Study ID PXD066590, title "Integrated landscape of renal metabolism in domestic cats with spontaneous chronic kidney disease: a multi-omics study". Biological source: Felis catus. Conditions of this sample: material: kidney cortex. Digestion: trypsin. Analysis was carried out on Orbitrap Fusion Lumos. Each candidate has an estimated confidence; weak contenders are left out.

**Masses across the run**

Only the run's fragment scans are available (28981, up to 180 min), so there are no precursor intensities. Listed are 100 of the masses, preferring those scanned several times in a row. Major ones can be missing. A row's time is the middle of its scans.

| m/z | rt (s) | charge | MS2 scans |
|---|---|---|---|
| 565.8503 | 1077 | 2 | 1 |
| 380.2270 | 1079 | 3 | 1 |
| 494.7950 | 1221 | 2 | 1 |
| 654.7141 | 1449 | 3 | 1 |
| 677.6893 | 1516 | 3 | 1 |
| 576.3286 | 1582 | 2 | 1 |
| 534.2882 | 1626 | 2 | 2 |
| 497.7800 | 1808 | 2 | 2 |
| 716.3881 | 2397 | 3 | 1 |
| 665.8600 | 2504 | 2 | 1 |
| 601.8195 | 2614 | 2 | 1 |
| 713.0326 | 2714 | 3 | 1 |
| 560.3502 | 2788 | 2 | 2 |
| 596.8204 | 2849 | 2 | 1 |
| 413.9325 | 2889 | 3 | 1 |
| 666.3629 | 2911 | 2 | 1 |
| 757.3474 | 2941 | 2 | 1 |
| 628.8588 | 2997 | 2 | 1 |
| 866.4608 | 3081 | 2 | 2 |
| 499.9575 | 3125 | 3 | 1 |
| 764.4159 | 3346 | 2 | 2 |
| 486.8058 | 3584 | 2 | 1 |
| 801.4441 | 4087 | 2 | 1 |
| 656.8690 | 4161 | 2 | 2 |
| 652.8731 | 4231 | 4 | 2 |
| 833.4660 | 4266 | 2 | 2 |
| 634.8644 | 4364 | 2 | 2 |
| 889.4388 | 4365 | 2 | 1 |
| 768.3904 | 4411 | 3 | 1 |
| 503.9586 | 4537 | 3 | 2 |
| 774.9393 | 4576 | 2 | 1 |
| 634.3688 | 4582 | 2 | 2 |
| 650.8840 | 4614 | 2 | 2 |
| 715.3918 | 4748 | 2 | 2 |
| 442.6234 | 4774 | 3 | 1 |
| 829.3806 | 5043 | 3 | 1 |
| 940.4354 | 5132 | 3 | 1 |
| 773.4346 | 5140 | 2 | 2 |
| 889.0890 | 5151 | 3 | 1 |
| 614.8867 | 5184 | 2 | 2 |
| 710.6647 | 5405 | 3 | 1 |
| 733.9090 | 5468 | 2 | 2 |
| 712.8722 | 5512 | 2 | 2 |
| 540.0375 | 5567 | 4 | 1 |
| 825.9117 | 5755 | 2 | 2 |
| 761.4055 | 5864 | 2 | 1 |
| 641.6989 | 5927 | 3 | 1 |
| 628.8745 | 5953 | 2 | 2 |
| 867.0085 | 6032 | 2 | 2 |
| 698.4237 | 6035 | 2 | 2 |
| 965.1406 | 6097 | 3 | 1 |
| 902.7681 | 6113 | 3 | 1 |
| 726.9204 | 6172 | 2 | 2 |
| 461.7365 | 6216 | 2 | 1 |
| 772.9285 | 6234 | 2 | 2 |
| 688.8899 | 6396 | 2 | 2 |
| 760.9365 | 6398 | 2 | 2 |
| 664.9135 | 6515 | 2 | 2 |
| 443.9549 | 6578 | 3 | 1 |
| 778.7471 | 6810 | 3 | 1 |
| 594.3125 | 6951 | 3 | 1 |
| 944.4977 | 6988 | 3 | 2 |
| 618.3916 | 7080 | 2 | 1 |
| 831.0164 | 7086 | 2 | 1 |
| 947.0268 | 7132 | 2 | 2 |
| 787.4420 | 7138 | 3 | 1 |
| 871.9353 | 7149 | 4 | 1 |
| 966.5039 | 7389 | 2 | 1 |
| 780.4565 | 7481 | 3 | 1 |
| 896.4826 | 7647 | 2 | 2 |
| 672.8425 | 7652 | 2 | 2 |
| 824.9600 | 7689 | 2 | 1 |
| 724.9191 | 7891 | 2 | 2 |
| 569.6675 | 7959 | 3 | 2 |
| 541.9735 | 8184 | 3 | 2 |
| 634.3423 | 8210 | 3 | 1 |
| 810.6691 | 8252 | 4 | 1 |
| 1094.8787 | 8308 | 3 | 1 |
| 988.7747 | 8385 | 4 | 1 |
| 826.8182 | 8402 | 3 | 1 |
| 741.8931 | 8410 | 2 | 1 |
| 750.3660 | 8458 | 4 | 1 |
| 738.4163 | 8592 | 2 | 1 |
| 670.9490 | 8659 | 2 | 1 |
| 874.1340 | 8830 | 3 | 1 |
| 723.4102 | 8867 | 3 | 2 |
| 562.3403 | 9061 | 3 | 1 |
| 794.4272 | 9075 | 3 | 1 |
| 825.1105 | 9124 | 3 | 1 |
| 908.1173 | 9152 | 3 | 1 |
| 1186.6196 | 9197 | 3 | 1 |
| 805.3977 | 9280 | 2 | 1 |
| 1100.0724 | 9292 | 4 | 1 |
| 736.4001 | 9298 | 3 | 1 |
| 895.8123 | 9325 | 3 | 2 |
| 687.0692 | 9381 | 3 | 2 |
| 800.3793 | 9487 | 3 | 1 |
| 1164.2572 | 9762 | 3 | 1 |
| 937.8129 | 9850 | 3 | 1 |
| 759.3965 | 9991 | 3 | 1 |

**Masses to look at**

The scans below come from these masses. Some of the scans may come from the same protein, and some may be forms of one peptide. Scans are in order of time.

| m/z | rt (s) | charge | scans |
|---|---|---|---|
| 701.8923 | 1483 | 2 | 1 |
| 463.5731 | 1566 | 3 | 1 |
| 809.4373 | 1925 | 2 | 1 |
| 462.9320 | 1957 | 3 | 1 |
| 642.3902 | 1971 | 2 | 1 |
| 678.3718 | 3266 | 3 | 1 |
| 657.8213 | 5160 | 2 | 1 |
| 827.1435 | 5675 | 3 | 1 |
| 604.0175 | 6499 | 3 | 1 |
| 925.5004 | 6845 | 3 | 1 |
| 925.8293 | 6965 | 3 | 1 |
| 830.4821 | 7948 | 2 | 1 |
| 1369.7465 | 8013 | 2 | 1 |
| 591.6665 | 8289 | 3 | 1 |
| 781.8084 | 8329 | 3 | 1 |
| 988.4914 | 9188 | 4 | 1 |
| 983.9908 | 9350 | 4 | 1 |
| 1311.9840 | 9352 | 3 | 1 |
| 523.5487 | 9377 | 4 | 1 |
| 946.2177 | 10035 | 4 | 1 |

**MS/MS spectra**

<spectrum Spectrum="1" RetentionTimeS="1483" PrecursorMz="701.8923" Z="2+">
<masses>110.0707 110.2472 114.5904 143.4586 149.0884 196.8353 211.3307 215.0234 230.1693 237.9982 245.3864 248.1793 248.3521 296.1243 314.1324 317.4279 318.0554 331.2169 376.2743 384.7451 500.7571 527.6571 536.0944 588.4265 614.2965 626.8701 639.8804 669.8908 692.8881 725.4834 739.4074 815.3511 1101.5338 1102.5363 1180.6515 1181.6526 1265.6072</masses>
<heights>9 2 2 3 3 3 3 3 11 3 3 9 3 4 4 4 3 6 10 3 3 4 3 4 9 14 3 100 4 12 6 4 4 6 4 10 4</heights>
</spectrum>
Possible identities: {"[TMT6plex]-EM[Oxidation]GDHLVK[TMT6plex]": "probable, 90%"}
Labelled peaks: 376.2743: y1 | 588.4265: y3 | 725.4834: y4 | 815.3511: b5 | 614.2965: b4-CH4SO | 331.2169: a1 | 669.8908: prec-CH4SO^2+ | 692.8881: prec-H2O^2+ | 110.0707: imm. H | 230.1693: whole tag

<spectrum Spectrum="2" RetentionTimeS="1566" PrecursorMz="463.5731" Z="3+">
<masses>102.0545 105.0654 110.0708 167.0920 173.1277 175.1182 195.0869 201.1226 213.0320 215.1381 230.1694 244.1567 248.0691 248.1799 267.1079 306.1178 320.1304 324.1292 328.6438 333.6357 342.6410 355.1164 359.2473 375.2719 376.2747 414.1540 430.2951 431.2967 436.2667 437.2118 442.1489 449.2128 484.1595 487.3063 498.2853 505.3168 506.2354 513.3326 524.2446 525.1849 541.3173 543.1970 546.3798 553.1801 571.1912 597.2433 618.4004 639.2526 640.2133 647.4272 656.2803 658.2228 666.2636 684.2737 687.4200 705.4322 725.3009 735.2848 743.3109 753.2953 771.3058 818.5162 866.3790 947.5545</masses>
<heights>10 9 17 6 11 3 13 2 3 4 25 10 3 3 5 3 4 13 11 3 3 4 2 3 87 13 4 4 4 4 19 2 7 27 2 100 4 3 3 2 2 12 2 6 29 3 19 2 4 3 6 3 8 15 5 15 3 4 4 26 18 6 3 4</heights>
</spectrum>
Possible identities: {"SC[Carbamidomethyl]GHELSLEK[TMT6plex]": "confident, 99%"}
Labelled peaks: 376.2747: y1 | 505.3168: y2 | 618.4004: y3 | 705.4322: y4 | 818.5162: y5 | 947.5545: y6 | 248.0691: b2 | 442.1489: b4 | 571.1912: b5 | 684.2737: b6 | 342.6410: b6^2+ | 771.3058: b7 | 359.2473: y1-NH3 | 487.3063: y2-H2O | 244.1567: y2-H2O^2+ | 687.4200: y4-H2O | 553.1801: b5-H2O | 666.2636: b6-H2O | 333.6357: b6-H2O^2+ | 753.2953: b7-H2O | 866.3790: b8-H2O | 414.1540: a4 | 543.1970: a5 | 656.2803: a6 | 743.3109: a7 | 167.0920: int. GH-CO | 173.1277: int. LS-CO | 195.0869: int. GH | 201.1226: int. LS | 267.1079: int. HE | 306.1178: int. GHE-H2O | 324.1292: int. GHE | 355.1164: int. C[Carbamidomethyl]GH | 437.2118: int. GHEL | 484.1595: int. C[Carbamidomethyl]GHE | 102.0545: imm. E | 110.0708: imm. H | 230.1694: whole tag

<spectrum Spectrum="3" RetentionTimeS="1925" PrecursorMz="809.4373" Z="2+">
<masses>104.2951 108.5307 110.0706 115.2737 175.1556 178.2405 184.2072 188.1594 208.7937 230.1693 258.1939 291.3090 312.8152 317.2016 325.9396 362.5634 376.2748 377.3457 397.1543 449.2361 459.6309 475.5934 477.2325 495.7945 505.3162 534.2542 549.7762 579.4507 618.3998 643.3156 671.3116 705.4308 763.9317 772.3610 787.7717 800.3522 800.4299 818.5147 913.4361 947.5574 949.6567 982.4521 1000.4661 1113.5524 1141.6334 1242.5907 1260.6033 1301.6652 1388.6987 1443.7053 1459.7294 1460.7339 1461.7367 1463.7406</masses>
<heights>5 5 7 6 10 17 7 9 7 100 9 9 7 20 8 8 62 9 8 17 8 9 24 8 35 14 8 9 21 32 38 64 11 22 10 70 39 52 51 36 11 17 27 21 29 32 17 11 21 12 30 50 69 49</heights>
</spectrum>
Relative to scan 2, this peptide measures about 229.16 Da heavier. Shared peaks include scan 2's y1, y2, y3, y4, y5 and y6. Moved by the same mass: scan 2's b2 to 477.2325, b4 to 671.3116, b5 to 800.3522, b6 to 913.4361, b7 to 1000.4661.
Possible identities: {"[TMT6plex]-SC[Carbamidomethyl]GHELSLEK[TMT6plex]": "confident, 99%"}
Labelled peaks: 376.2748: y1 | 505.3162: y2 | 618.3998: y3 | 705.4308: y4 | 818.5147: y5 | 947.5574: y6 | 1141.6334: y8 | 1301.6652: y9 | 317.2016: b1 | 477.2325: b2 | 534.2542: b3 | 671.3116: b4 | 800.3522: b5 | 913.4361: b6 | 1000.4661: b7 | 1113.5524: b8 | 1242.5907: b9 | 982.4521: b7-H2O | 449.2361: a2 | 643.3156: a4 | 772.3610: a5 | 800.4299: prec-H2O^2+ | 110.0706: imm. H | 230.1693: whole tag

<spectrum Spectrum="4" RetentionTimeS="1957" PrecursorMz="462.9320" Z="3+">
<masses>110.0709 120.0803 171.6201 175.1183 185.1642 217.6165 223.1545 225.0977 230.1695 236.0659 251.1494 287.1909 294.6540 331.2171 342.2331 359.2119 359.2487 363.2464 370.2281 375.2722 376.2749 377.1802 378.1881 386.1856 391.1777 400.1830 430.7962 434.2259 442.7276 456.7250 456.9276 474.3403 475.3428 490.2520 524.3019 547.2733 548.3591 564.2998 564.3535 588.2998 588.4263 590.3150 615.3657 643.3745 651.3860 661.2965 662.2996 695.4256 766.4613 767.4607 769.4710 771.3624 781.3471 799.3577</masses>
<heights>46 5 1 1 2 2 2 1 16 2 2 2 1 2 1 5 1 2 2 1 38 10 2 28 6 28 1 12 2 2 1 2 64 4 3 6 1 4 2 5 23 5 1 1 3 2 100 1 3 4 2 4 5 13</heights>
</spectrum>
Compared with scan 1, this peptide measures about 16.00 Da lighter. Shared peaks include scan 1's y1 and y3. Moved by the same mass: scan 1's b5 to 799.3577.
Possible identities: {"[TMT6plex]-EMGDHLVK[TMT6plex]": "confident, 99%"}
Labelled peaks: 376.2749: y1 | 475.3428: y2 | 588.4263: y3 | 363.2464: y4^2+ | 359.2119: b1 | 490.2520: b2 | 547.2733: b3 | 662.2996: b4 | 799.3577: b5 | 400.1830: b5^2+ | 456.7250: b6^2+ | 359.2487: y1-NH3 | 781.3471: b5-H2O | 391.1777: b5-H2O^2+ | 331.2171: a1 | 771.3624: a5 | 456.9276: prec-H2O^3+ | 223.1545: int. HL-CO | 251.1494: int. HL | 110.0709: imm. H | 230.1695: whole tag

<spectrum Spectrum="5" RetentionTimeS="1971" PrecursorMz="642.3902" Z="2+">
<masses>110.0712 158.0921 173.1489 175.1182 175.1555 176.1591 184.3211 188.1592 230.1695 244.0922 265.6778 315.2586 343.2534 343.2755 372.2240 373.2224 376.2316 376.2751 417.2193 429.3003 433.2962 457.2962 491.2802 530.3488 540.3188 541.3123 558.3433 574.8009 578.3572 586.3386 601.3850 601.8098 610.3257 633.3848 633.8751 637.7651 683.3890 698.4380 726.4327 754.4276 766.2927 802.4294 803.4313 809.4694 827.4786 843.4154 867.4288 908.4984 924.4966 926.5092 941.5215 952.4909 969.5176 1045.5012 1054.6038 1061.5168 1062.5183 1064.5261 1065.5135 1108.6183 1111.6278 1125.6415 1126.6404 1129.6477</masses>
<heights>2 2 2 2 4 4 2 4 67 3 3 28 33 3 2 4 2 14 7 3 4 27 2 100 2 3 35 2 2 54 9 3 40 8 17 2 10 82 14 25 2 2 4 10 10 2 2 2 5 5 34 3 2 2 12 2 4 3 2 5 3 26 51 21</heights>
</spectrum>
Possible identities: {"[TMT6plex]-INEPAPGK[TMT6plex]": "confident, 99%"}
Labelled peaks: 376.2751: y1 | 433.2962: y2 | 530.3488: y3 | 601.3850: y4 | 698.4380: y5 | 827.4786: y6 | 941.5215: y7 | 343.2534: b1 | 457.2962: b2 | 586.3386: b3 | 683.3890: b4 | 754.4276: b5 | 908.4984: b7 | 809.4694: y6-H2O | 924.4966: y7-NH3 | 315.2586: a1 | 429.3003: a2 | 558.3433: a3 | 726.4327: a5 | 633.3848: prec-H2O^2+ | 633.8751: prec-NH3^2+ | 244.0922: int. NE | 230.1695: whole tag

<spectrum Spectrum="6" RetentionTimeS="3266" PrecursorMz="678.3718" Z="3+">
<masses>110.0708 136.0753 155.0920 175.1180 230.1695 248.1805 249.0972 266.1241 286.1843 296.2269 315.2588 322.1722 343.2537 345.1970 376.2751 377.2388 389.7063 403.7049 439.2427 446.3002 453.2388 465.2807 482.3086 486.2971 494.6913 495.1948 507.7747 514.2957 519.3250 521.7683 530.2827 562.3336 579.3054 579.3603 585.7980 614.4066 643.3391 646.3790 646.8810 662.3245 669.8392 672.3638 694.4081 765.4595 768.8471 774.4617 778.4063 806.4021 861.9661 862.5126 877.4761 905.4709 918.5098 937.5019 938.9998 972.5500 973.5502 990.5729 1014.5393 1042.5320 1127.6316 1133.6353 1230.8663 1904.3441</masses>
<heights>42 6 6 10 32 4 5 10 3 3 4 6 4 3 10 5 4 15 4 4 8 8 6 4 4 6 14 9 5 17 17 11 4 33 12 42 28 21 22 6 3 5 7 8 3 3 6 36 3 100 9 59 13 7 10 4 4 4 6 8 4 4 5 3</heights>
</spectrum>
Possible identities: {"[TMT6plex]-FHEYVHQPSVPPPLR isolated at M+1": "confident, 99%"}
Labelled peaks: 175.1180: y1 | 482.3086: y4 | 579.3603: y5 | 765.4595: y7 | 862.5126: y8 | 990.5729: y9 | 1127.6316: y10 | 377.2388: b1 | 514.2957: b2 | 643.3391: b3 | 322.1722: b3^2+ | 806.4021: b4 | 403.7049: b4^2+ | 905.4709: b5 | 453.2388: b5^2+ | 1042.5320: b6 | 521.7683: b6^2+ | 585.7980: b7^2+ | 465.2807: y4-NH3 | 562.3336: y5-NH3 | 973.5502: y9-NH3 | 486.2971: a2 | 778.4063: a4 | 877.4761: a5 | 1014.5393: a6 | 672.3638: prec-NH3^3+ | 266.1241: int. HQ | 110.0708: imm. H | 136.0753: imm. Y | 230.1695: whole tag

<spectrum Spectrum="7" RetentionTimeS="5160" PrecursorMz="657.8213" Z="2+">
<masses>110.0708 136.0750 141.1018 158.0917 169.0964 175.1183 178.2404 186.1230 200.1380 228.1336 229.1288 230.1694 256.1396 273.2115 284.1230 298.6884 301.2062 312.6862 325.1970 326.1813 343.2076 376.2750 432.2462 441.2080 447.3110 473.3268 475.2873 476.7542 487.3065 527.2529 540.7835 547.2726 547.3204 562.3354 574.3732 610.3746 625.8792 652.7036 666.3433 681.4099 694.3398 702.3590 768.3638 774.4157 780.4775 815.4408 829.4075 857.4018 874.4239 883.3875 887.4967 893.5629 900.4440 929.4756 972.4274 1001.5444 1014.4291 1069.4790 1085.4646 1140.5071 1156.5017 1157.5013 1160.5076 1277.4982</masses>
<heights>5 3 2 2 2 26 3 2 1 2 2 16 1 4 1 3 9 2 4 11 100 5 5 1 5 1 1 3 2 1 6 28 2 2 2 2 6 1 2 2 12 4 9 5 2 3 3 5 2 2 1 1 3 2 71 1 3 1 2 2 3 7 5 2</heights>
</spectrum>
Possible identities: {"[TMT6plex]-AMDFYDPAR": "confident, 99%"}
Labelled peaks: 175.1183: y1 | 343.2076: y3 | 768.3638: y6 | 883.3875: y7 | 1014.4291: y8 | 301.2062: b1 | 432.2462: b2 | 547.2726: b3 | 694.3398: b4 | 857.4018: b5 | 972.4274: b6 | 1069.4790: b7 | 158.0917: y1-NH3 | 229.1288: y2-NH3 | 325.1970: y3-H2O | 326.1813: y3-NH3 | 441.2080: y4-NH3 | 273.2115: a1 | 666.3433: a4 | 829.4075: a5 | 141.1018: int. PA-CO | 169.0964: int. PA | 284.1230: int. DPA | 136.0750: imm. Y | 230.1694: whole tag

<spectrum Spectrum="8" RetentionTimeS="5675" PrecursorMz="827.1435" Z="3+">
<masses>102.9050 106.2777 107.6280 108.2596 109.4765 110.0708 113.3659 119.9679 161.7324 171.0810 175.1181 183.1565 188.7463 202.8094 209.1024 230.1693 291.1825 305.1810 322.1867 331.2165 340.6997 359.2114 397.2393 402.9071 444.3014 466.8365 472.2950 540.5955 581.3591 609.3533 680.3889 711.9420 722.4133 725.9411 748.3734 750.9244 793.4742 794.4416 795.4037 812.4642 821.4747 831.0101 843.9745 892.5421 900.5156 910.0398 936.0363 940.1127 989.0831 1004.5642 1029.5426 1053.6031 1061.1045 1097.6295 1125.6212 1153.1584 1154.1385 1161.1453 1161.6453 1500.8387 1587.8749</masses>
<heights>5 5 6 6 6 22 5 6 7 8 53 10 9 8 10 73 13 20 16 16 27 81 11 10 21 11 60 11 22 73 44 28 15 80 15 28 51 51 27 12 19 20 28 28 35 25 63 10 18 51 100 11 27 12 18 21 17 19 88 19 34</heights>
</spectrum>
Possible identities: {"[TMT6plex]-EIHALVSGGK[TMT6plex]PLASWTAQR": "confident, 99%"}
Labelled peaks: 175.1181: y1 | 748.3734: y6 | 1029.5426: y9 | 722.4133: y11^2+ | 1500.8387: y12 | 750.9244: y12^2+ | 1587.8749: y13 | 794.4416: y13^2+ | 843.9745: y14^2+ | 900.5156: y15^2+ | 936.0363: y16^2+ | 1004.5642: y17^2+ | 1061.1045: y18^2+ | 359.2114: b1 | 472.2950: b2 | 609.3533: b3 | 305.1810: b3^2+ | 680.3889: b4 | 340.6997: b4^2+ | 793.4742: b5 | 397.2393: b5^2+ | 892.5421: b6 | 725.9411: b10^2+ | 831.0101: b12^2+ | 910.0398: b14^2+ | 1053.6031: b16^2+ | 1153.1584: b18^2+ | 331.2165: a1 | 444.3014: a2 | 581.3591: a3 | 209.1024: int. HA | 322.1867: int. IHA | 110.0708: imm. H | 230.1693: whole tag

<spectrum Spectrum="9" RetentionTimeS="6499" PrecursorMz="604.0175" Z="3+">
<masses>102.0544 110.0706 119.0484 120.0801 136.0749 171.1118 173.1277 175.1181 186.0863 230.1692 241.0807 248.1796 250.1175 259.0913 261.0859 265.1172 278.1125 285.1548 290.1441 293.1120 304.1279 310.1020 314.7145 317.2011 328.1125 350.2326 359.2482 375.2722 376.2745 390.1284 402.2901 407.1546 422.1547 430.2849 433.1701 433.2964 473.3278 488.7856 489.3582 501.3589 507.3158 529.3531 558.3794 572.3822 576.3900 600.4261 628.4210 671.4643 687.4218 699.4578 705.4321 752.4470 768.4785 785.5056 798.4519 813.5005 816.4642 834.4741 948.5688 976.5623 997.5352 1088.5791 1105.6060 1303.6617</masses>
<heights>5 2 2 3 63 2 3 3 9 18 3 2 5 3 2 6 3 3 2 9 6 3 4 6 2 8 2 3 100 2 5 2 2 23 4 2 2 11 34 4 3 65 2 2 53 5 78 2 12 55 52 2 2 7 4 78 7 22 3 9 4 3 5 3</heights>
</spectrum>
Possible identities: {"[TMT6plex]-SIVVANYEESIK[TMT6plex]": "confident, 99%"}
Labelled peaks: 376.2745: y1 | 489.3582: y2 | 576.3900: y3 | 705.4321: y4 | 834.4741: y5 | 997.5352: y6 | 317.2011: b1 | 430.2849: b2 | 529.3531: b3 | 628.4210: b4 | 699.4578: b5 | 813.5005: b6 | 976.5623: b7 | 1105.6060: b8 | 359.2482: y1-NH3 | 558.3794: y3-H2O | 687.4218: y4-H2O | 816.4642: y5-H2O | 1088.5791: b8-NH3 | 1303.6617: b10-H2O | 402.2901: a2 | 501.3589: a3 | 600.4261: a4 | 671.4643: a5 | 785.5056: a6 | 948.5688: a7 | 171.1118: int. VA | 186.0863: int. AN | 241.0807: int. EE-H2O | 250.1175: int. NY-CO | 259.0913: int. EE | 265.1172: int. YE-CO | 278.1125: int. NY | 285.1548: int. VAN | 293.1120: int. YE | 407.1546: int. NYE | 422.1547: int. YEE | 102.0544: imm. E | 136.0749: imm. Y | 230.1692: whole tag

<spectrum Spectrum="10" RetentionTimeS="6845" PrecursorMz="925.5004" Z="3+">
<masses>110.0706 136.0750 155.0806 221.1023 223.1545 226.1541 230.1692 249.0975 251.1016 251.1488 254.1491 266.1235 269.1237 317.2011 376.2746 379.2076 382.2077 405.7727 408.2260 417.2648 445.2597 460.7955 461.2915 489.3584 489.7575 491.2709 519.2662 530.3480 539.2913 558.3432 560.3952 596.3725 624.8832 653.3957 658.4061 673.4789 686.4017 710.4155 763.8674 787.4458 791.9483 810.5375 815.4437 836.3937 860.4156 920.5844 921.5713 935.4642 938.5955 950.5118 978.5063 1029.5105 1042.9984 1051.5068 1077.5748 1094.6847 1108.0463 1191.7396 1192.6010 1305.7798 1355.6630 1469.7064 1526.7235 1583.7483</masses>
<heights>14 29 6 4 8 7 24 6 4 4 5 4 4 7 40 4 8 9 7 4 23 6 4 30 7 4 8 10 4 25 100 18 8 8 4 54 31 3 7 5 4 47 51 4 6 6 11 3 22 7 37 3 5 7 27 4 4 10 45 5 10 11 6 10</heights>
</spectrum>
Possible identities: {"[TMT6plex]-SQIQEYVDYNGGPGVQHIALK[TMT6plex]": "confident, 99%"}
Labelled peaks: 376.2746: y1 | 489.3584: y2 | 560.3952: y3 | 673.4789: y4 | 810.5375: y5 | 405.7727: y5^2+ | 938.5955: y6 | 1094.6847: y8 | 1191.7396: y9 | 596.3725: y9^2+ | 624.8832: y10^2+ | 1305.7798: y11 | 653.3957: y11^2+ | 710.4155: y12^2+ | 791.9483: y13^2+ | 317.2011: b1 | 445.2597: b2 | 558.3432: b3 | 686.4017: b4 | 815.4437: b5 | 978.5063: b6 | 1077.5748: b7 | 1192.6010: b8 | 1355.6630: b9 | 1469.7064: b10 | 1526.7235: b11 | 1583.7483: b12 | 1051.5068: b17^2+ | 1108.0463: b18^2+ | 921.5713: y6-NH3 | 461.2915: y6-NH3^2+ | 1042.9984: b17-NH3^2+ | 417.2648: a2 | 530.3480: a3 | 658.4061: a4 | 787.4458: a5 | 950.5118: a6 | 155.0806: int. GP | 223.1545: int. HI-CO | 251.1488: int. HI | 254.1491: int. PGV | 266.1235: int. QH | 269.1237: int. GGPG | 379.2076: int. QHI | 382.2077: int. PGVQ | 519.2662: int. PGVQH | 110.0706: imm. H | 136.0750: imm. Y | 230.1692: whole tag

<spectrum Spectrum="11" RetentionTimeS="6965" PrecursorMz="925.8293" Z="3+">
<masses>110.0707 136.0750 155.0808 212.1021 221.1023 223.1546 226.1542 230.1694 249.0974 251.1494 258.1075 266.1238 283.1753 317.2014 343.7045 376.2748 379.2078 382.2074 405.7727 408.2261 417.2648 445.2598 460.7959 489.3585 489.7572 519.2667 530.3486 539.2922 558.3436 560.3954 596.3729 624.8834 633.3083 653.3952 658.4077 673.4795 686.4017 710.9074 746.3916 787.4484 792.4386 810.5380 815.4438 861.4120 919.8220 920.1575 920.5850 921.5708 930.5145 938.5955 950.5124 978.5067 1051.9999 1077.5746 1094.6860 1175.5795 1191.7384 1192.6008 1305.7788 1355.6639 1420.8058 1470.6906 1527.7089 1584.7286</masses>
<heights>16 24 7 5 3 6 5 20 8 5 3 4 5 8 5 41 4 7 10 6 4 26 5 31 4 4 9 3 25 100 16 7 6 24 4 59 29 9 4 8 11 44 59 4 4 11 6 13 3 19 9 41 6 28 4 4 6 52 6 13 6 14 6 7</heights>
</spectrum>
Against scan 10, the neutral mass is about 0.99 Da heavier. Shared peaks include scan 10's y5^2+, y6, y8, y9, y9^2+, y10^2+, y11 and y11^2+. Moved by the same mass, divided by the ion's charge: scan 10's b10 to 1470.6906, b11 to 1527.7089, b12 to 1584.7286, b17^2+ to 1051.9999, y12^2+ to 710.9074.
Possible identities: {"[TMT6plex]-SQIQEYVDYN[Deamidated]GGPGVQHIALK[TMT6plex]": "confident, 99%"}
Labelled peaks: 376.2748: y1 | 489.3585: y2 | 560.3954: y3 | 673.4795: y4 | 810.5380: y5 | 405.7727: y5^2+ | 938.5955: y6 | 1094.6860: y8 | 1191.7384: y9 | 596.3729: y9^2+ | 624.8834: y10^2+ | 1305.7788: y11 | 653.3952: y11^2+ | 1420.8058: y12 | 710.9074: y12^2+ | 792.4386: y13^2+ | 317.2014: b1 | 445.2598: b2 | 558.3436: b3 | 686.4017: b4 | 815.4438: b5 | 978.5067: b6 | 1077.5746: b7 | 1192.6008: b8 | 1355.6639: b9 | 1470.6906: b10 | 1527.7089: b11 | 1584.7286: b12 | 1051.9999: b17^2+ | 921.5708: y6-NH3 | 1175.5795: b8-NH3 | 417.2648: a2 | 530.3486: a3 | 658.4077: a4 | 787.4484: a5 | 950.5124: a6 | 919.8220: prec-H2O^3+ | 920.1575: prec-NH3^3+ | 155.0808: int. GP | 212.1021: int. GGP | 223.1546: int. HI-CO | 251.1494: int. HI | 258.1075: int. QE | 266.1238: int. QH | 379.2078: int. QHI | 382.2074: int. PGVQ | 519.2667: int. PGVQH | 110.0707: imm. H | 136.0750: imm. Y | 230.1694: whole tag

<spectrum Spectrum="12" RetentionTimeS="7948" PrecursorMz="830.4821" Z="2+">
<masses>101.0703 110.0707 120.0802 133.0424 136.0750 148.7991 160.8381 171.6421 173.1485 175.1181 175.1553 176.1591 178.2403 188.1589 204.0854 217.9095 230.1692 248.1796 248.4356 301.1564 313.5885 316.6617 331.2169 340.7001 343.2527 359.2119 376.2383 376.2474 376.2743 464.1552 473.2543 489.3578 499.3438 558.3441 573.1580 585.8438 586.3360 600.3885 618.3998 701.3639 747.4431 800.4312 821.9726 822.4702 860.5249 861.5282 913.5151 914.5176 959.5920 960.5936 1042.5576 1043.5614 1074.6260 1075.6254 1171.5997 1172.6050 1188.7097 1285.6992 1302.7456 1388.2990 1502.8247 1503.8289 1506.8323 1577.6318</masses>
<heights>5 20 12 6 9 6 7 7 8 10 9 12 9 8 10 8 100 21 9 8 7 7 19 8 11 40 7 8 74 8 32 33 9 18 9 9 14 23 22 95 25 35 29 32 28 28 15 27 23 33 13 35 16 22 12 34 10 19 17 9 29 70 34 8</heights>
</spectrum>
Possible identities: {"[TMT6plex]-ENIDVLEELK[TMT6plex]": "confident, 99%"}
Labelled peaks: 376.2743: y1 | 489.3578: y2 | 618.3998: y3 | 747.4431: y4 | 860.5249: y5 | 959.5920: y6 | 1074.6260: y7 | 359.2119: b1 | 473.2543: b2 | 586.3360: b3 | 701.3639: b4 | 800.4312: b5 | 913.5151: b6 | 1042.5576: b7 | 1171.5997: b8 | 600.3885: y3-H2O | 585.8438: y8-NH3^2+ | 331.2169: a1 | 558.3441: a3 | 821.9726: prec-NH3^2+ | 230.1692: whole tag | 822.4702: prec-NH3^2+ isotope | 861.5282: y5 isotope

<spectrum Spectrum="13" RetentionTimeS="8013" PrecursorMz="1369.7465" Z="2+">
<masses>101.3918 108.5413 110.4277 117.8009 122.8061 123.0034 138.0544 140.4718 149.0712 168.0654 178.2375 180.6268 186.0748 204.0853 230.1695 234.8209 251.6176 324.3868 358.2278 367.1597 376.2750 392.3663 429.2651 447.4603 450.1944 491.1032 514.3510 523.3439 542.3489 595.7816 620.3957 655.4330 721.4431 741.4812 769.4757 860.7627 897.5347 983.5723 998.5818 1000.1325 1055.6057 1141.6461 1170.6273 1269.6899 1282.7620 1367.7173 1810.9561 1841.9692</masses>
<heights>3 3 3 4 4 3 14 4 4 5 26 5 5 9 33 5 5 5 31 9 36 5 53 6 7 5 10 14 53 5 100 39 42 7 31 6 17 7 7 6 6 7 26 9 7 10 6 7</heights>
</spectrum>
Possible identities: {"[TMT6plex]-QALLNQTGDVTPEGTYVTPFK[TMT6plex] isolated at M+1": "confident, 99%"}
Labelled peaks: 376.2750: y1 | 523.3439: y2 | 620.3957: y3 | 721.4431: y4 | 983.5723: y6 | 1141.6461: y8 | 358.2278: b1 | 429.2651: b2 | 542.3489: b3 | 655.4330: b4 | 769.4757: b5 | 897.5347: b6 | 998.5818: b7 | 1055.6057: b8 | 1170.6273: b9 | 1269.6899: b10 | 514.3510: a3 | 741.4812: a5 | 230.1695: whole tag

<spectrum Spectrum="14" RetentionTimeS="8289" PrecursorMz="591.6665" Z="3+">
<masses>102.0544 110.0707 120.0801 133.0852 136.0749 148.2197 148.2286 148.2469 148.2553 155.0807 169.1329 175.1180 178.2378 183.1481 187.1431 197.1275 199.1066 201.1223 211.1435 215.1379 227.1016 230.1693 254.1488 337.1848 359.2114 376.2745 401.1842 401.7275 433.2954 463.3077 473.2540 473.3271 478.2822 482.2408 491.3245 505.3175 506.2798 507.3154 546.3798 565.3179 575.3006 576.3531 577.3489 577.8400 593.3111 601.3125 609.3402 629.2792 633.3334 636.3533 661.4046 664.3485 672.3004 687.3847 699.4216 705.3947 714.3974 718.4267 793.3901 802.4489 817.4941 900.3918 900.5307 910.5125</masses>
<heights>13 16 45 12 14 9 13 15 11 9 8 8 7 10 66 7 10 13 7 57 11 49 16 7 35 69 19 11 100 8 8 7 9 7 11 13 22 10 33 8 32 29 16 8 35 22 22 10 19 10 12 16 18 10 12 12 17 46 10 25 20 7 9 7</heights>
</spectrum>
Possible identities: {"TLLPMPGVM[Oxidation]VGDIGK[TMT6plex]": "possible, 55%", "TLLPMP[Oxidation]GVMVGDIGK[TMT6plex]": "possible, 40%"}
Localization is not certain.
Labelled peaks under the best match: 376.2745: y1 | 433.2954: y2 | 546.3798: y3 | 661.4046: y4 | 718.4267: y5 | 817.4941: y6 | 609.3402: y10^2+ | 215.1379: b2 | 900.5307: y7-CH4SO | 197.1275: b2-H2O | 187.1431: a2 | 254.1488: int. PGV | 401.1842: int. PGVM[Oxidation] | 482.2408: int. PMPGV | 629.2792: int. PMPGVM[Oxidation] | 230.1693: whole tag

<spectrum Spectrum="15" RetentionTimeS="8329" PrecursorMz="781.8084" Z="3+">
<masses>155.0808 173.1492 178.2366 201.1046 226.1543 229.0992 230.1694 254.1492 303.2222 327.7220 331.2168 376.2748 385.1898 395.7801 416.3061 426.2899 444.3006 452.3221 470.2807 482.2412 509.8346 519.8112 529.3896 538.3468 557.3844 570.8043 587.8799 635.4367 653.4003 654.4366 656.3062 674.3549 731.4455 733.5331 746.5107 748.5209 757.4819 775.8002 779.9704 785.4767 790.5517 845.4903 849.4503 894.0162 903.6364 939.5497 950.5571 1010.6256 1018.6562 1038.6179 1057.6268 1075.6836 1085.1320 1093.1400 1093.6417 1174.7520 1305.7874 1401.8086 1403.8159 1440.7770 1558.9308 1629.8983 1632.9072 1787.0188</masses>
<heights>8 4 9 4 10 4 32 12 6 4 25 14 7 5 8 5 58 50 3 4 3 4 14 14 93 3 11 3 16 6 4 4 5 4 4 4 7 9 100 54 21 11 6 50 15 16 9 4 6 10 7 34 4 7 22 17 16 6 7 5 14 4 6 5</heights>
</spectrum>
Possible identities: {"[TMT6plex]-TLLPMPGVMVGDIGK[TMT6plex]K[TMT6plex]": "confident, 99%"}
Labelled peaks: 376.2748: y1 | 733.5331: y2 | 790.5517: y3 | 395.7801: y3^2+ | 903.6364: y4 | 452.3221: y4^2+ | 1018.6562: y5 | 509.8346: y5^2+ | 1075.6836: y6 | 538.3468: y6^2+ | 1174.7520: y7 | 587.8799: y7^2+ | 1305.7874: y8 | 653.4003: y8^2+ | 731.4455: y10^2+ | 1558.9308: y11 | 779.9704: y11^2+ | 845.4903: y12^2+ | 1787.0188: y13 | 894.0162: y13^2+ | 950.5571: y14^2+ | 331.2168: b1 | 444.3006: b2 | 557.3844: b3 | 654.4366: b4 | 785.4767: b5 | 939.5497: b7 | 1038.6179: b8 | 1440.7770: b12 | 426.2899: b2-H2O | 303.2222: a1 | 416.3061: a2 | 529.3896: a3 | 757.4819: a5 | 1010.6256: a8 | 775.8002: prec-H2O^3+ | 155.0808: int. PG | 201.1046: int. PM-CO | 229.0992: int. PM | 254.1492: int. PGV | 385.1898: int. MPGV | 482.2412: int. PMPGV | 230.1694: whole tag

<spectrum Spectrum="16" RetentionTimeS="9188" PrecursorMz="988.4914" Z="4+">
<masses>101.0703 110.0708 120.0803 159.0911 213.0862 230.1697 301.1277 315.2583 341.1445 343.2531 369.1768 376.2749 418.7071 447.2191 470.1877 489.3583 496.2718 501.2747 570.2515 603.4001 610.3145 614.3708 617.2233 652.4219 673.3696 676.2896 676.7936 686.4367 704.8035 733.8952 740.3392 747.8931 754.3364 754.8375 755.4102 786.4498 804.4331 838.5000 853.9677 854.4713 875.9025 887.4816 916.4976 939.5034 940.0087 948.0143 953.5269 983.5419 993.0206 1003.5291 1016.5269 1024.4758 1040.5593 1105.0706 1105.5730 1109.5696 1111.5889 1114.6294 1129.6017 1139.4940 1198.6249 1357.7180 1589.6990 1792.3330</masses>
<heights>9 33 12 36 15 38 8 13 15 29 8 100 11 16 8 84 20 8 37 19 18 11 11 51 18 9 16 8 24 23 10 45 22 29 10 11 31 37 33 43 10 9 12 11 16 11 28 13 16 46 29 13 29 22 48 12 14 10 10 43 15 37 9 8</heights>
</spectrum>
Possible identities: {"[TMT6plex]-LPSC[Carbamidomethyl]SLEIIDHIVGNQPDQEM[Oxidation]ESASDWYLK[TMT6plex] isolated at M+2": "confident, 98%"}
Labelled peaks: 376.2749: y1 | 489.3583: y2 | 652.4219: y3 | 838.5000: y4 | 953.5269: y5 | 1040.5593: y6 | 1111.5889: y7 | 1198.6249: y8 | 343.2531: b1 | 887.4816: b6 | 1016.5269: b7 | 1129.6017: b8 | 1357.7180: b10 | 747.8931: b11^2+ | 804.4331: b12^2+ | 853.9677: b13^2+ | 939.5034: b15^2+ | 1003.5291: b16^2+ | 1109.5696: b18^2+ | 315.2583: a1 | 213.0862: int. PD | 341.1445: int. QPD | 470.1877: int. PDQE | 617.2233: int. PDQEM[Oxidation] | 101.0703: imm. Q | 110.0708: imm. H | 159.0911: imm. W | 230.1697: whole tag | 854.4713: b13^2+ isotope | 940.0087: b15^2+ isotope

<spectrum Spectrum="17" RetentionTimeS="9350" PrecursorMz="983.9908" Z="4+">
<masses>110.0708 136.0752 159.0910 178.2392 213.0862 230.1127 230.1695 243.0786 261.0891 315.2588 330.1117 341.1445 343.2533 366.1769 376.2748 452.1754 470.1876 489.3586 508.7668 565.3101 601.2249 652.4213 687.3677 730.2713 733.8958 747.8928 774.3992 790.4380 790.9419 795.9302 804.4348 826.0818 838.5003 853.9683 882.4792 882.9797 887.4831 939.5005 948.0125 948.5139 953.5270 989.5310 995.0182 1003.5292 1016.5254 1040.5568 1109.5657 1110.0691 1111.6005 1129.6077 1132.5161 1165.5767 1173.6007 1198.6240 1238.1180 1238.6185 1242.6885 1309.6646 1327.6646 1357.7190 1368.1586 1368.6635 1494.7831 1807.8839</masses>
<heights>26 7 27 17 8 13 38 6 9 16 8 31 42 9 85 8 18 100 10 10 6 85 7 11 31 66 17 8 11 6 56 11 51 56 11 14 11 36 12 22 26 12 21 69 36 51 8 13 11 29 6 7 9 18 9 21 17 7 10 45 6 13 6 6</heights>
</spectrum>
Possible identities: {"[TMT6plex]-LPSC[Carbamidomethyl]SLEIIDHIVGNQPDQEMESASDWYLK[TMT6plex]": "confident, 99%"}
Labelled peaks: 376.2748: y1 | 489.3586: y2 | 652.4213: y3 | 838.5003: y4 | 953.5270: y5 | 1040.5568: y6 | 1111.6005: y7 | 1198.6240: y8 | 1327.6646: y9 | 343.2533: b1 | 687.3677: b4 | 774.3992: b5 | 887.4831: b6 | 1016.5254: b7 | 1129.6077: b8 | 1242.6885: b9 | 1357.7190: b10 | 1494.7831: b11 | 747.8928: b11^2+ | 804.4348: b12^2+ | 853.9683: b13^2+ | 882.4792: b14^2+ | 939.5005: b15^2+ | 1003.5292: b16^2+ | 1109.5657: b18^2+ | 1173.6007: b19^2+ | 1238.1180: b20^2+ | 1368.1586: b22^2+ | 1309.6646: y9-H2O | 995.0182: b16-NH3^2+ | 315.2588: a1 | 213.0862: int. PD | 243.0786: int. EM-H2O | 261.0891: int. EM | 341.1445: int. QPD | 366.1769: int. IDH | 470.1876: int. PDQE | 601.2249: int. PDQEM | 730.2713: int. PDQEME | 110.0708: imm. H | 136.0752: imm. Y | 159.0910: imm. W | 230.1695: whole tag | 882.9797: b14^2+ isotope | 1110.0691: b18^2+ isotope | 1238.6185: b20^2+ isotope | 1368.6635: b22^2+ isotope

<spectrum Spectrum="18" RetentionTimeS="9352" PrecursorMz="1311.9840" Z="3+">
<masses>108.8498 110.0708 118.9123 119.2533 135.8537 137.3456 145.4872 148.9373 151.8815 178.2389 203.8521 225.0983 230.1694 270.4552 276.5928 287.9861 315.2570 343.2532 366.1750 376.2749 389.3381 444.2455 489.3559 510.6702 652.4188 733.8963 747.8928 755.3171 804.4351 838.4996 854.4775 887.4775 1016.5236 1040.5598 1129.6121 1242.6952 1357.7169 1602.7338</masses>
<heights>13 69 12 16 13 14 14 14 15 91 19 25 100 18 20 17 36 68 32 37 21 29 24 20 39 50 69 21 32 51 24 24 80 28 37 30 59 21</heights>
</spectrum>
Possible identities: {"[TMT6plex]-LPSC[Carbamidomethyl]SLEIIDHIVGNQPDQEMESASDWYLK[TMT6plex] isolated at M+1": "possible, 55%", "[TMT6plex]-LPSC[Carbamidomethyl]SLEIIDHIVGN[Deamidated]QPDQEMESASDWYLK[TMT6plex]": "unlikely, 25%", "[TMT6plex]-LPSC[Carbamidomethyl]SLEIIDHIVGNQPDQ[Deamidated]EMESASDWYLK[TMT6plex]": "unlikely, 5%"}
A deamidated peptide is hard to tell from a heavier isotope of the unmodified one.
Labelled peaks under the best match: 376.2749: y1 | 489.3559: y2 | 652.4188: y3 | 838.4996: y4 | 1040.5598: y6 | 343.2532: b1 | 887.4775: b6 | 1016.5236: b7 | 1129.6121: b8 | 1242.6952: b9 | 1357.7169: b10 | 747.8928: b11^2+ | 804.4351: b12^2+ | 315.2570: a1 | 366.1750: int. IDH | 110.0708: imm. H | 230.1694: whole tag

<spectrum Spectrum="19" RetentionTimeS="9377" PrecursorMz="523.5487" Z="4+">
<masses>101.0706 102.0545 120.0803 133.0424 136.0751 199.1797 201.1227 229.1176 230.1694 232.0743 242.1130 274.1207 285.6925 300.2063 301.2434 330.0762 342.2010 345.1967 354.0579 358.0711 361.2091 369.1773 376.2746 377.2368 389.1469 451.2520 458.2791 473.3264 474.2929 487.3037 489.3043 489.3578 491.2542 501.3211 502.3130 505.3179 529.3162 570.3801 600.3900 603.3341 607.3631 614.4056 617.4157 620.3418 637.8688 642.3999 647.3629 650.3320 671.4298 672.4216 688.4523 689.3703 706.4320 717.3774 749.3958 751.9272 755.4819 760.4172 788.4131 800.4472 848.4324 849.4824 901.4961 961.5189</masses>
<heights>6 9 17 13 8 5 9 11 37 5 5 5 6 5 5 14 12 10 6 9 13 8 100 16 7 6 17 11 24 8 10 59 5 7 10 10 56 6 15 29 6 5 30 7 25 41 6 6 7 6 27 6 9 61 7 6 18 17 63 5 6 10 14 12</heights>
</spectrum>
Possible identities: {"[TMT6plex]-MIENAILDLC[Carbamidomethyl]AQLK[TMT6plex] isolated at M+1": "confident, 99%"}
Labelled peaks: 376.2746: y1 | 489.3578: y2 | 617.4157: y3 | 688.4523: y4 | 361.2091: b1 | 474.2929: b2 | 603.3341: b3 | 717.3774: b4 | 788.4131: b5 | 901.4961: b6 | 600.3900: y3-NH3 | 671.4298: y4-NH3 | 760.4172: a5 | 201.1227: int. LD-CO | 229.1176: int. LD | 232.0743: int. C[Carbamidomethyl]A | 274.1207: int. LC[Carbamidomethyl] | 342.2010: int. ILD | 389.1469: int. DLC[Carbamidomethyl] | 101.0706: imm. Q | 102.0545: imm. E | 133.0424: imm. C(cam) | 230.1694: whole tag

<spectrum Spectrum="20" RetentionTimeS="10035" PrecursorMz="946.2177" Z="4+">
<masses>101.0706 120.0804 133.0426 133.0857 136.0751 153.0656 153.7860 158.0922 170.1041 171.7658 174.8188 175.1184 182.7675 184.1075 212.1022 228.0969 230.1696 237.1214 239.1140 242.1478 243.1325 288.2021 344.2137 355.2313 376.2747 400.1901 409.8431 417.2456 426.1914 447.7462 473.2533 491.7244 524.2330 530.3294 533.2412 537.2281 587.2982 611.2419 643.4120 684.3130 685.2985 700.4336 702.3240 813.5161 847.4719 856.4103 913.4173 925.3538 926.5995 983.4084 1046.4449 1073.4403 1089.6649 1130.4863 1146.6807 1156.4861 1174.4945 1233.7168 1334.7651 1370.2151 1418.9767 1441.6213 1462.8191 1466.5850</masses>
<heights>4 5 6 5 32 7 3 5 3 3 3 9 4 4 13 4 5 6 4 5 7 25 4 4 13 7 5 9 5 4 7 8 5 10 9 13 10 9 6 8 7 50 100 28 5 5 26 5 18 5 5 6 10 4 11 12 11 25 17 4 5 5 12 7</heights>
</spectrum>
Possible identities: {"[TMT6plex]-NENDPNC[Carbamidomethyl]TYEGDNNVLLQQTSGYLLGLLELR": "confident, 99%"}
Labelled peaks: 175.1184: y1 | 288.2021: y2 | 417.2456: y3 | 530.3294: y4 | 643.4120: y5 | 700.4336: y6 | 813.5161: y7 | 926.5995: y8 | 1089.6649: y9 | 1146.6807: y10 | 1233.7168: y11 | 1334.7651: y12 | 1462.8191: y13 | 344.2137: b1 | 473.2533: b2 | 587.2982: b3 | 702.3240: b4 | 913.4173: b6 | 1073.4403: b7 | 1174.4945: b8 | 158.0922: y1-NH3 | 684.3130: b4-H2O | 685.2985: b4-NH3 | 1156.4861: b8-H2O | 184.1075: int. PN-CO | 212.1022: int. PN | 242.1478: int. LQ | 243.1325: int. LE | 355.2313: int. LLQ | 101.0706: imm. Q | 133.0426: imm. C(cam) | 136.0751: imm. Y | 230.1696: whole tag

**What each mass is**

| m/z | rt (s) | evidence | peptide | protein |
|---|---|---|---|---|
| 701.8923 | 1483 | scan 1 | [TMT6plex]-EM[Oxidation]GDHLVK[TMT6plex] | HPD |
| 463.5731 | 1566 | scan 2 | SC[Carbamidomethyl]GHELSLEK[TMT6plex] | ACOX3 |
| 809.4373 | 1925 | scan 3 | [TMT6plex]-SC[Carbamidomethyl]GHELSLEK[TMT6plex] | ACOX3 |
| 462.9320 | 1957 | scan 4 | [TMT6plex]-EMGDHLVK[TMT6plex] | HPD |
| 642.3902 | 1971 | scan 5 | [TMT6plex]-INEPAPGK[TMT6plex] | HPD |
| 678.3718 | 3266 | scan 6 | [TMT6plex]-FHEYVHQPSVPPPLR isolated at M+1 | ACOX3 |
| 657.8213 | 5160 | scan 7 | [TMT6plex]-AMDFYDPAR | PAPSS2 |
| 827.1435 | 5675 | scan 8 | [TMT6plex]-EIHALVSGGK[TMT6plex]PLASWTAQR | ACOX3 |
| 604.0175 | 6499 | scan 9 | [TMT6plex]-SIVVANYEESIK[TMT6plex] | HPD |
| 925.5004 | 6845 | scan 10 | [TMT6plex]-SQIQEYVDYNGGPGVQHIALK[TMT6plex] | HPD |
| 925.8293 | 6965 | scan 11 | [TMT6plex]-SQIQEYVDYN[Deamidated]GGPGVQHIALK[TMT6plex] | HPD |
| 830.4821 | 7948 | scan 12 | [TMT6plex]-ENIDVLEELK[TMT6plex] | HPD |
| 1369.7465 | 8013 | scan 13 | [TMT6plex]-QALLNQTGDVTPEGTYVTPFK[TMT6plex] isolated at M+1 | ACOX3 |
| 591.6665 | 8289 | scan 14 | TLLPMPGVM[Oxidation]VGDIGK[TMT6plex] (site uncertain) | ACOX3 |
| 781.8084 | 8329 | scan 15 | [TMT6plex]-TLLPMPGVMVGDIGK[TMT6plex]K[TMT6plex] | ACOX3 |
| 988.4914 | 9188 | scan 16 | [TMT6plex]-LPSC[Carbamidomethyl]SLEIIDHIVGNQPDQEM[Oxidation]ESASDWYLK[TMT6plex] isolated at M+2 | HPD |
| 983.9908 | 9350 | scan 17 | [TMT6plex]-LPSC[Carbamidomethyl]SLEIIDHIVGNQPDQEMESASDWYLK[TMT6plex] | HPD |
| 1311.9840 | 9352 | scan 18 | [TMT6plex]-LPSC[Carbamidomethyl]SLEIIDHIVGNQPDQEMESASDWYLK[TMT6plex] isolated at M+1 (uncertain) | HPD |
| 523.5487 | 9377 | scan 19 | [TMT6plex]-MIENAILDLC[Carbamidomethyl]AQLK[TMT6plex] isolated at M+1 | ACOX3 |
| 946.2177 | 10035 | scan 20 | [TMT6plex]-NENDPNC[Carbamidomethyl]TYEGDNNVLLQQTSGYLLGLLELR | ACOX3 |

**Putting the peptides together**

- Scans 1, 4, 5, 9, 10, 11, 12, 16, 17 and 18: 6 peptides of 4-hydroxyphenylpyruvate dioxygenase (HPD, A0ABI7Z1G3). These scans cover residues 81-88, 173-202, 226-237, 240-247, 250-270 and 312-321 of its 393 residues.
- Scans 2, 3, 6, 8, 13, 14, 15, 19 and 20: 8 peptides of Acyl-coenzyme A oxidase (ACOX3, A0ABI7Z2U2). These scans cover residues 64-73, 235-250, 271-291, 399-417, 442-472, 571-585 and 621-634 of its 700 residues.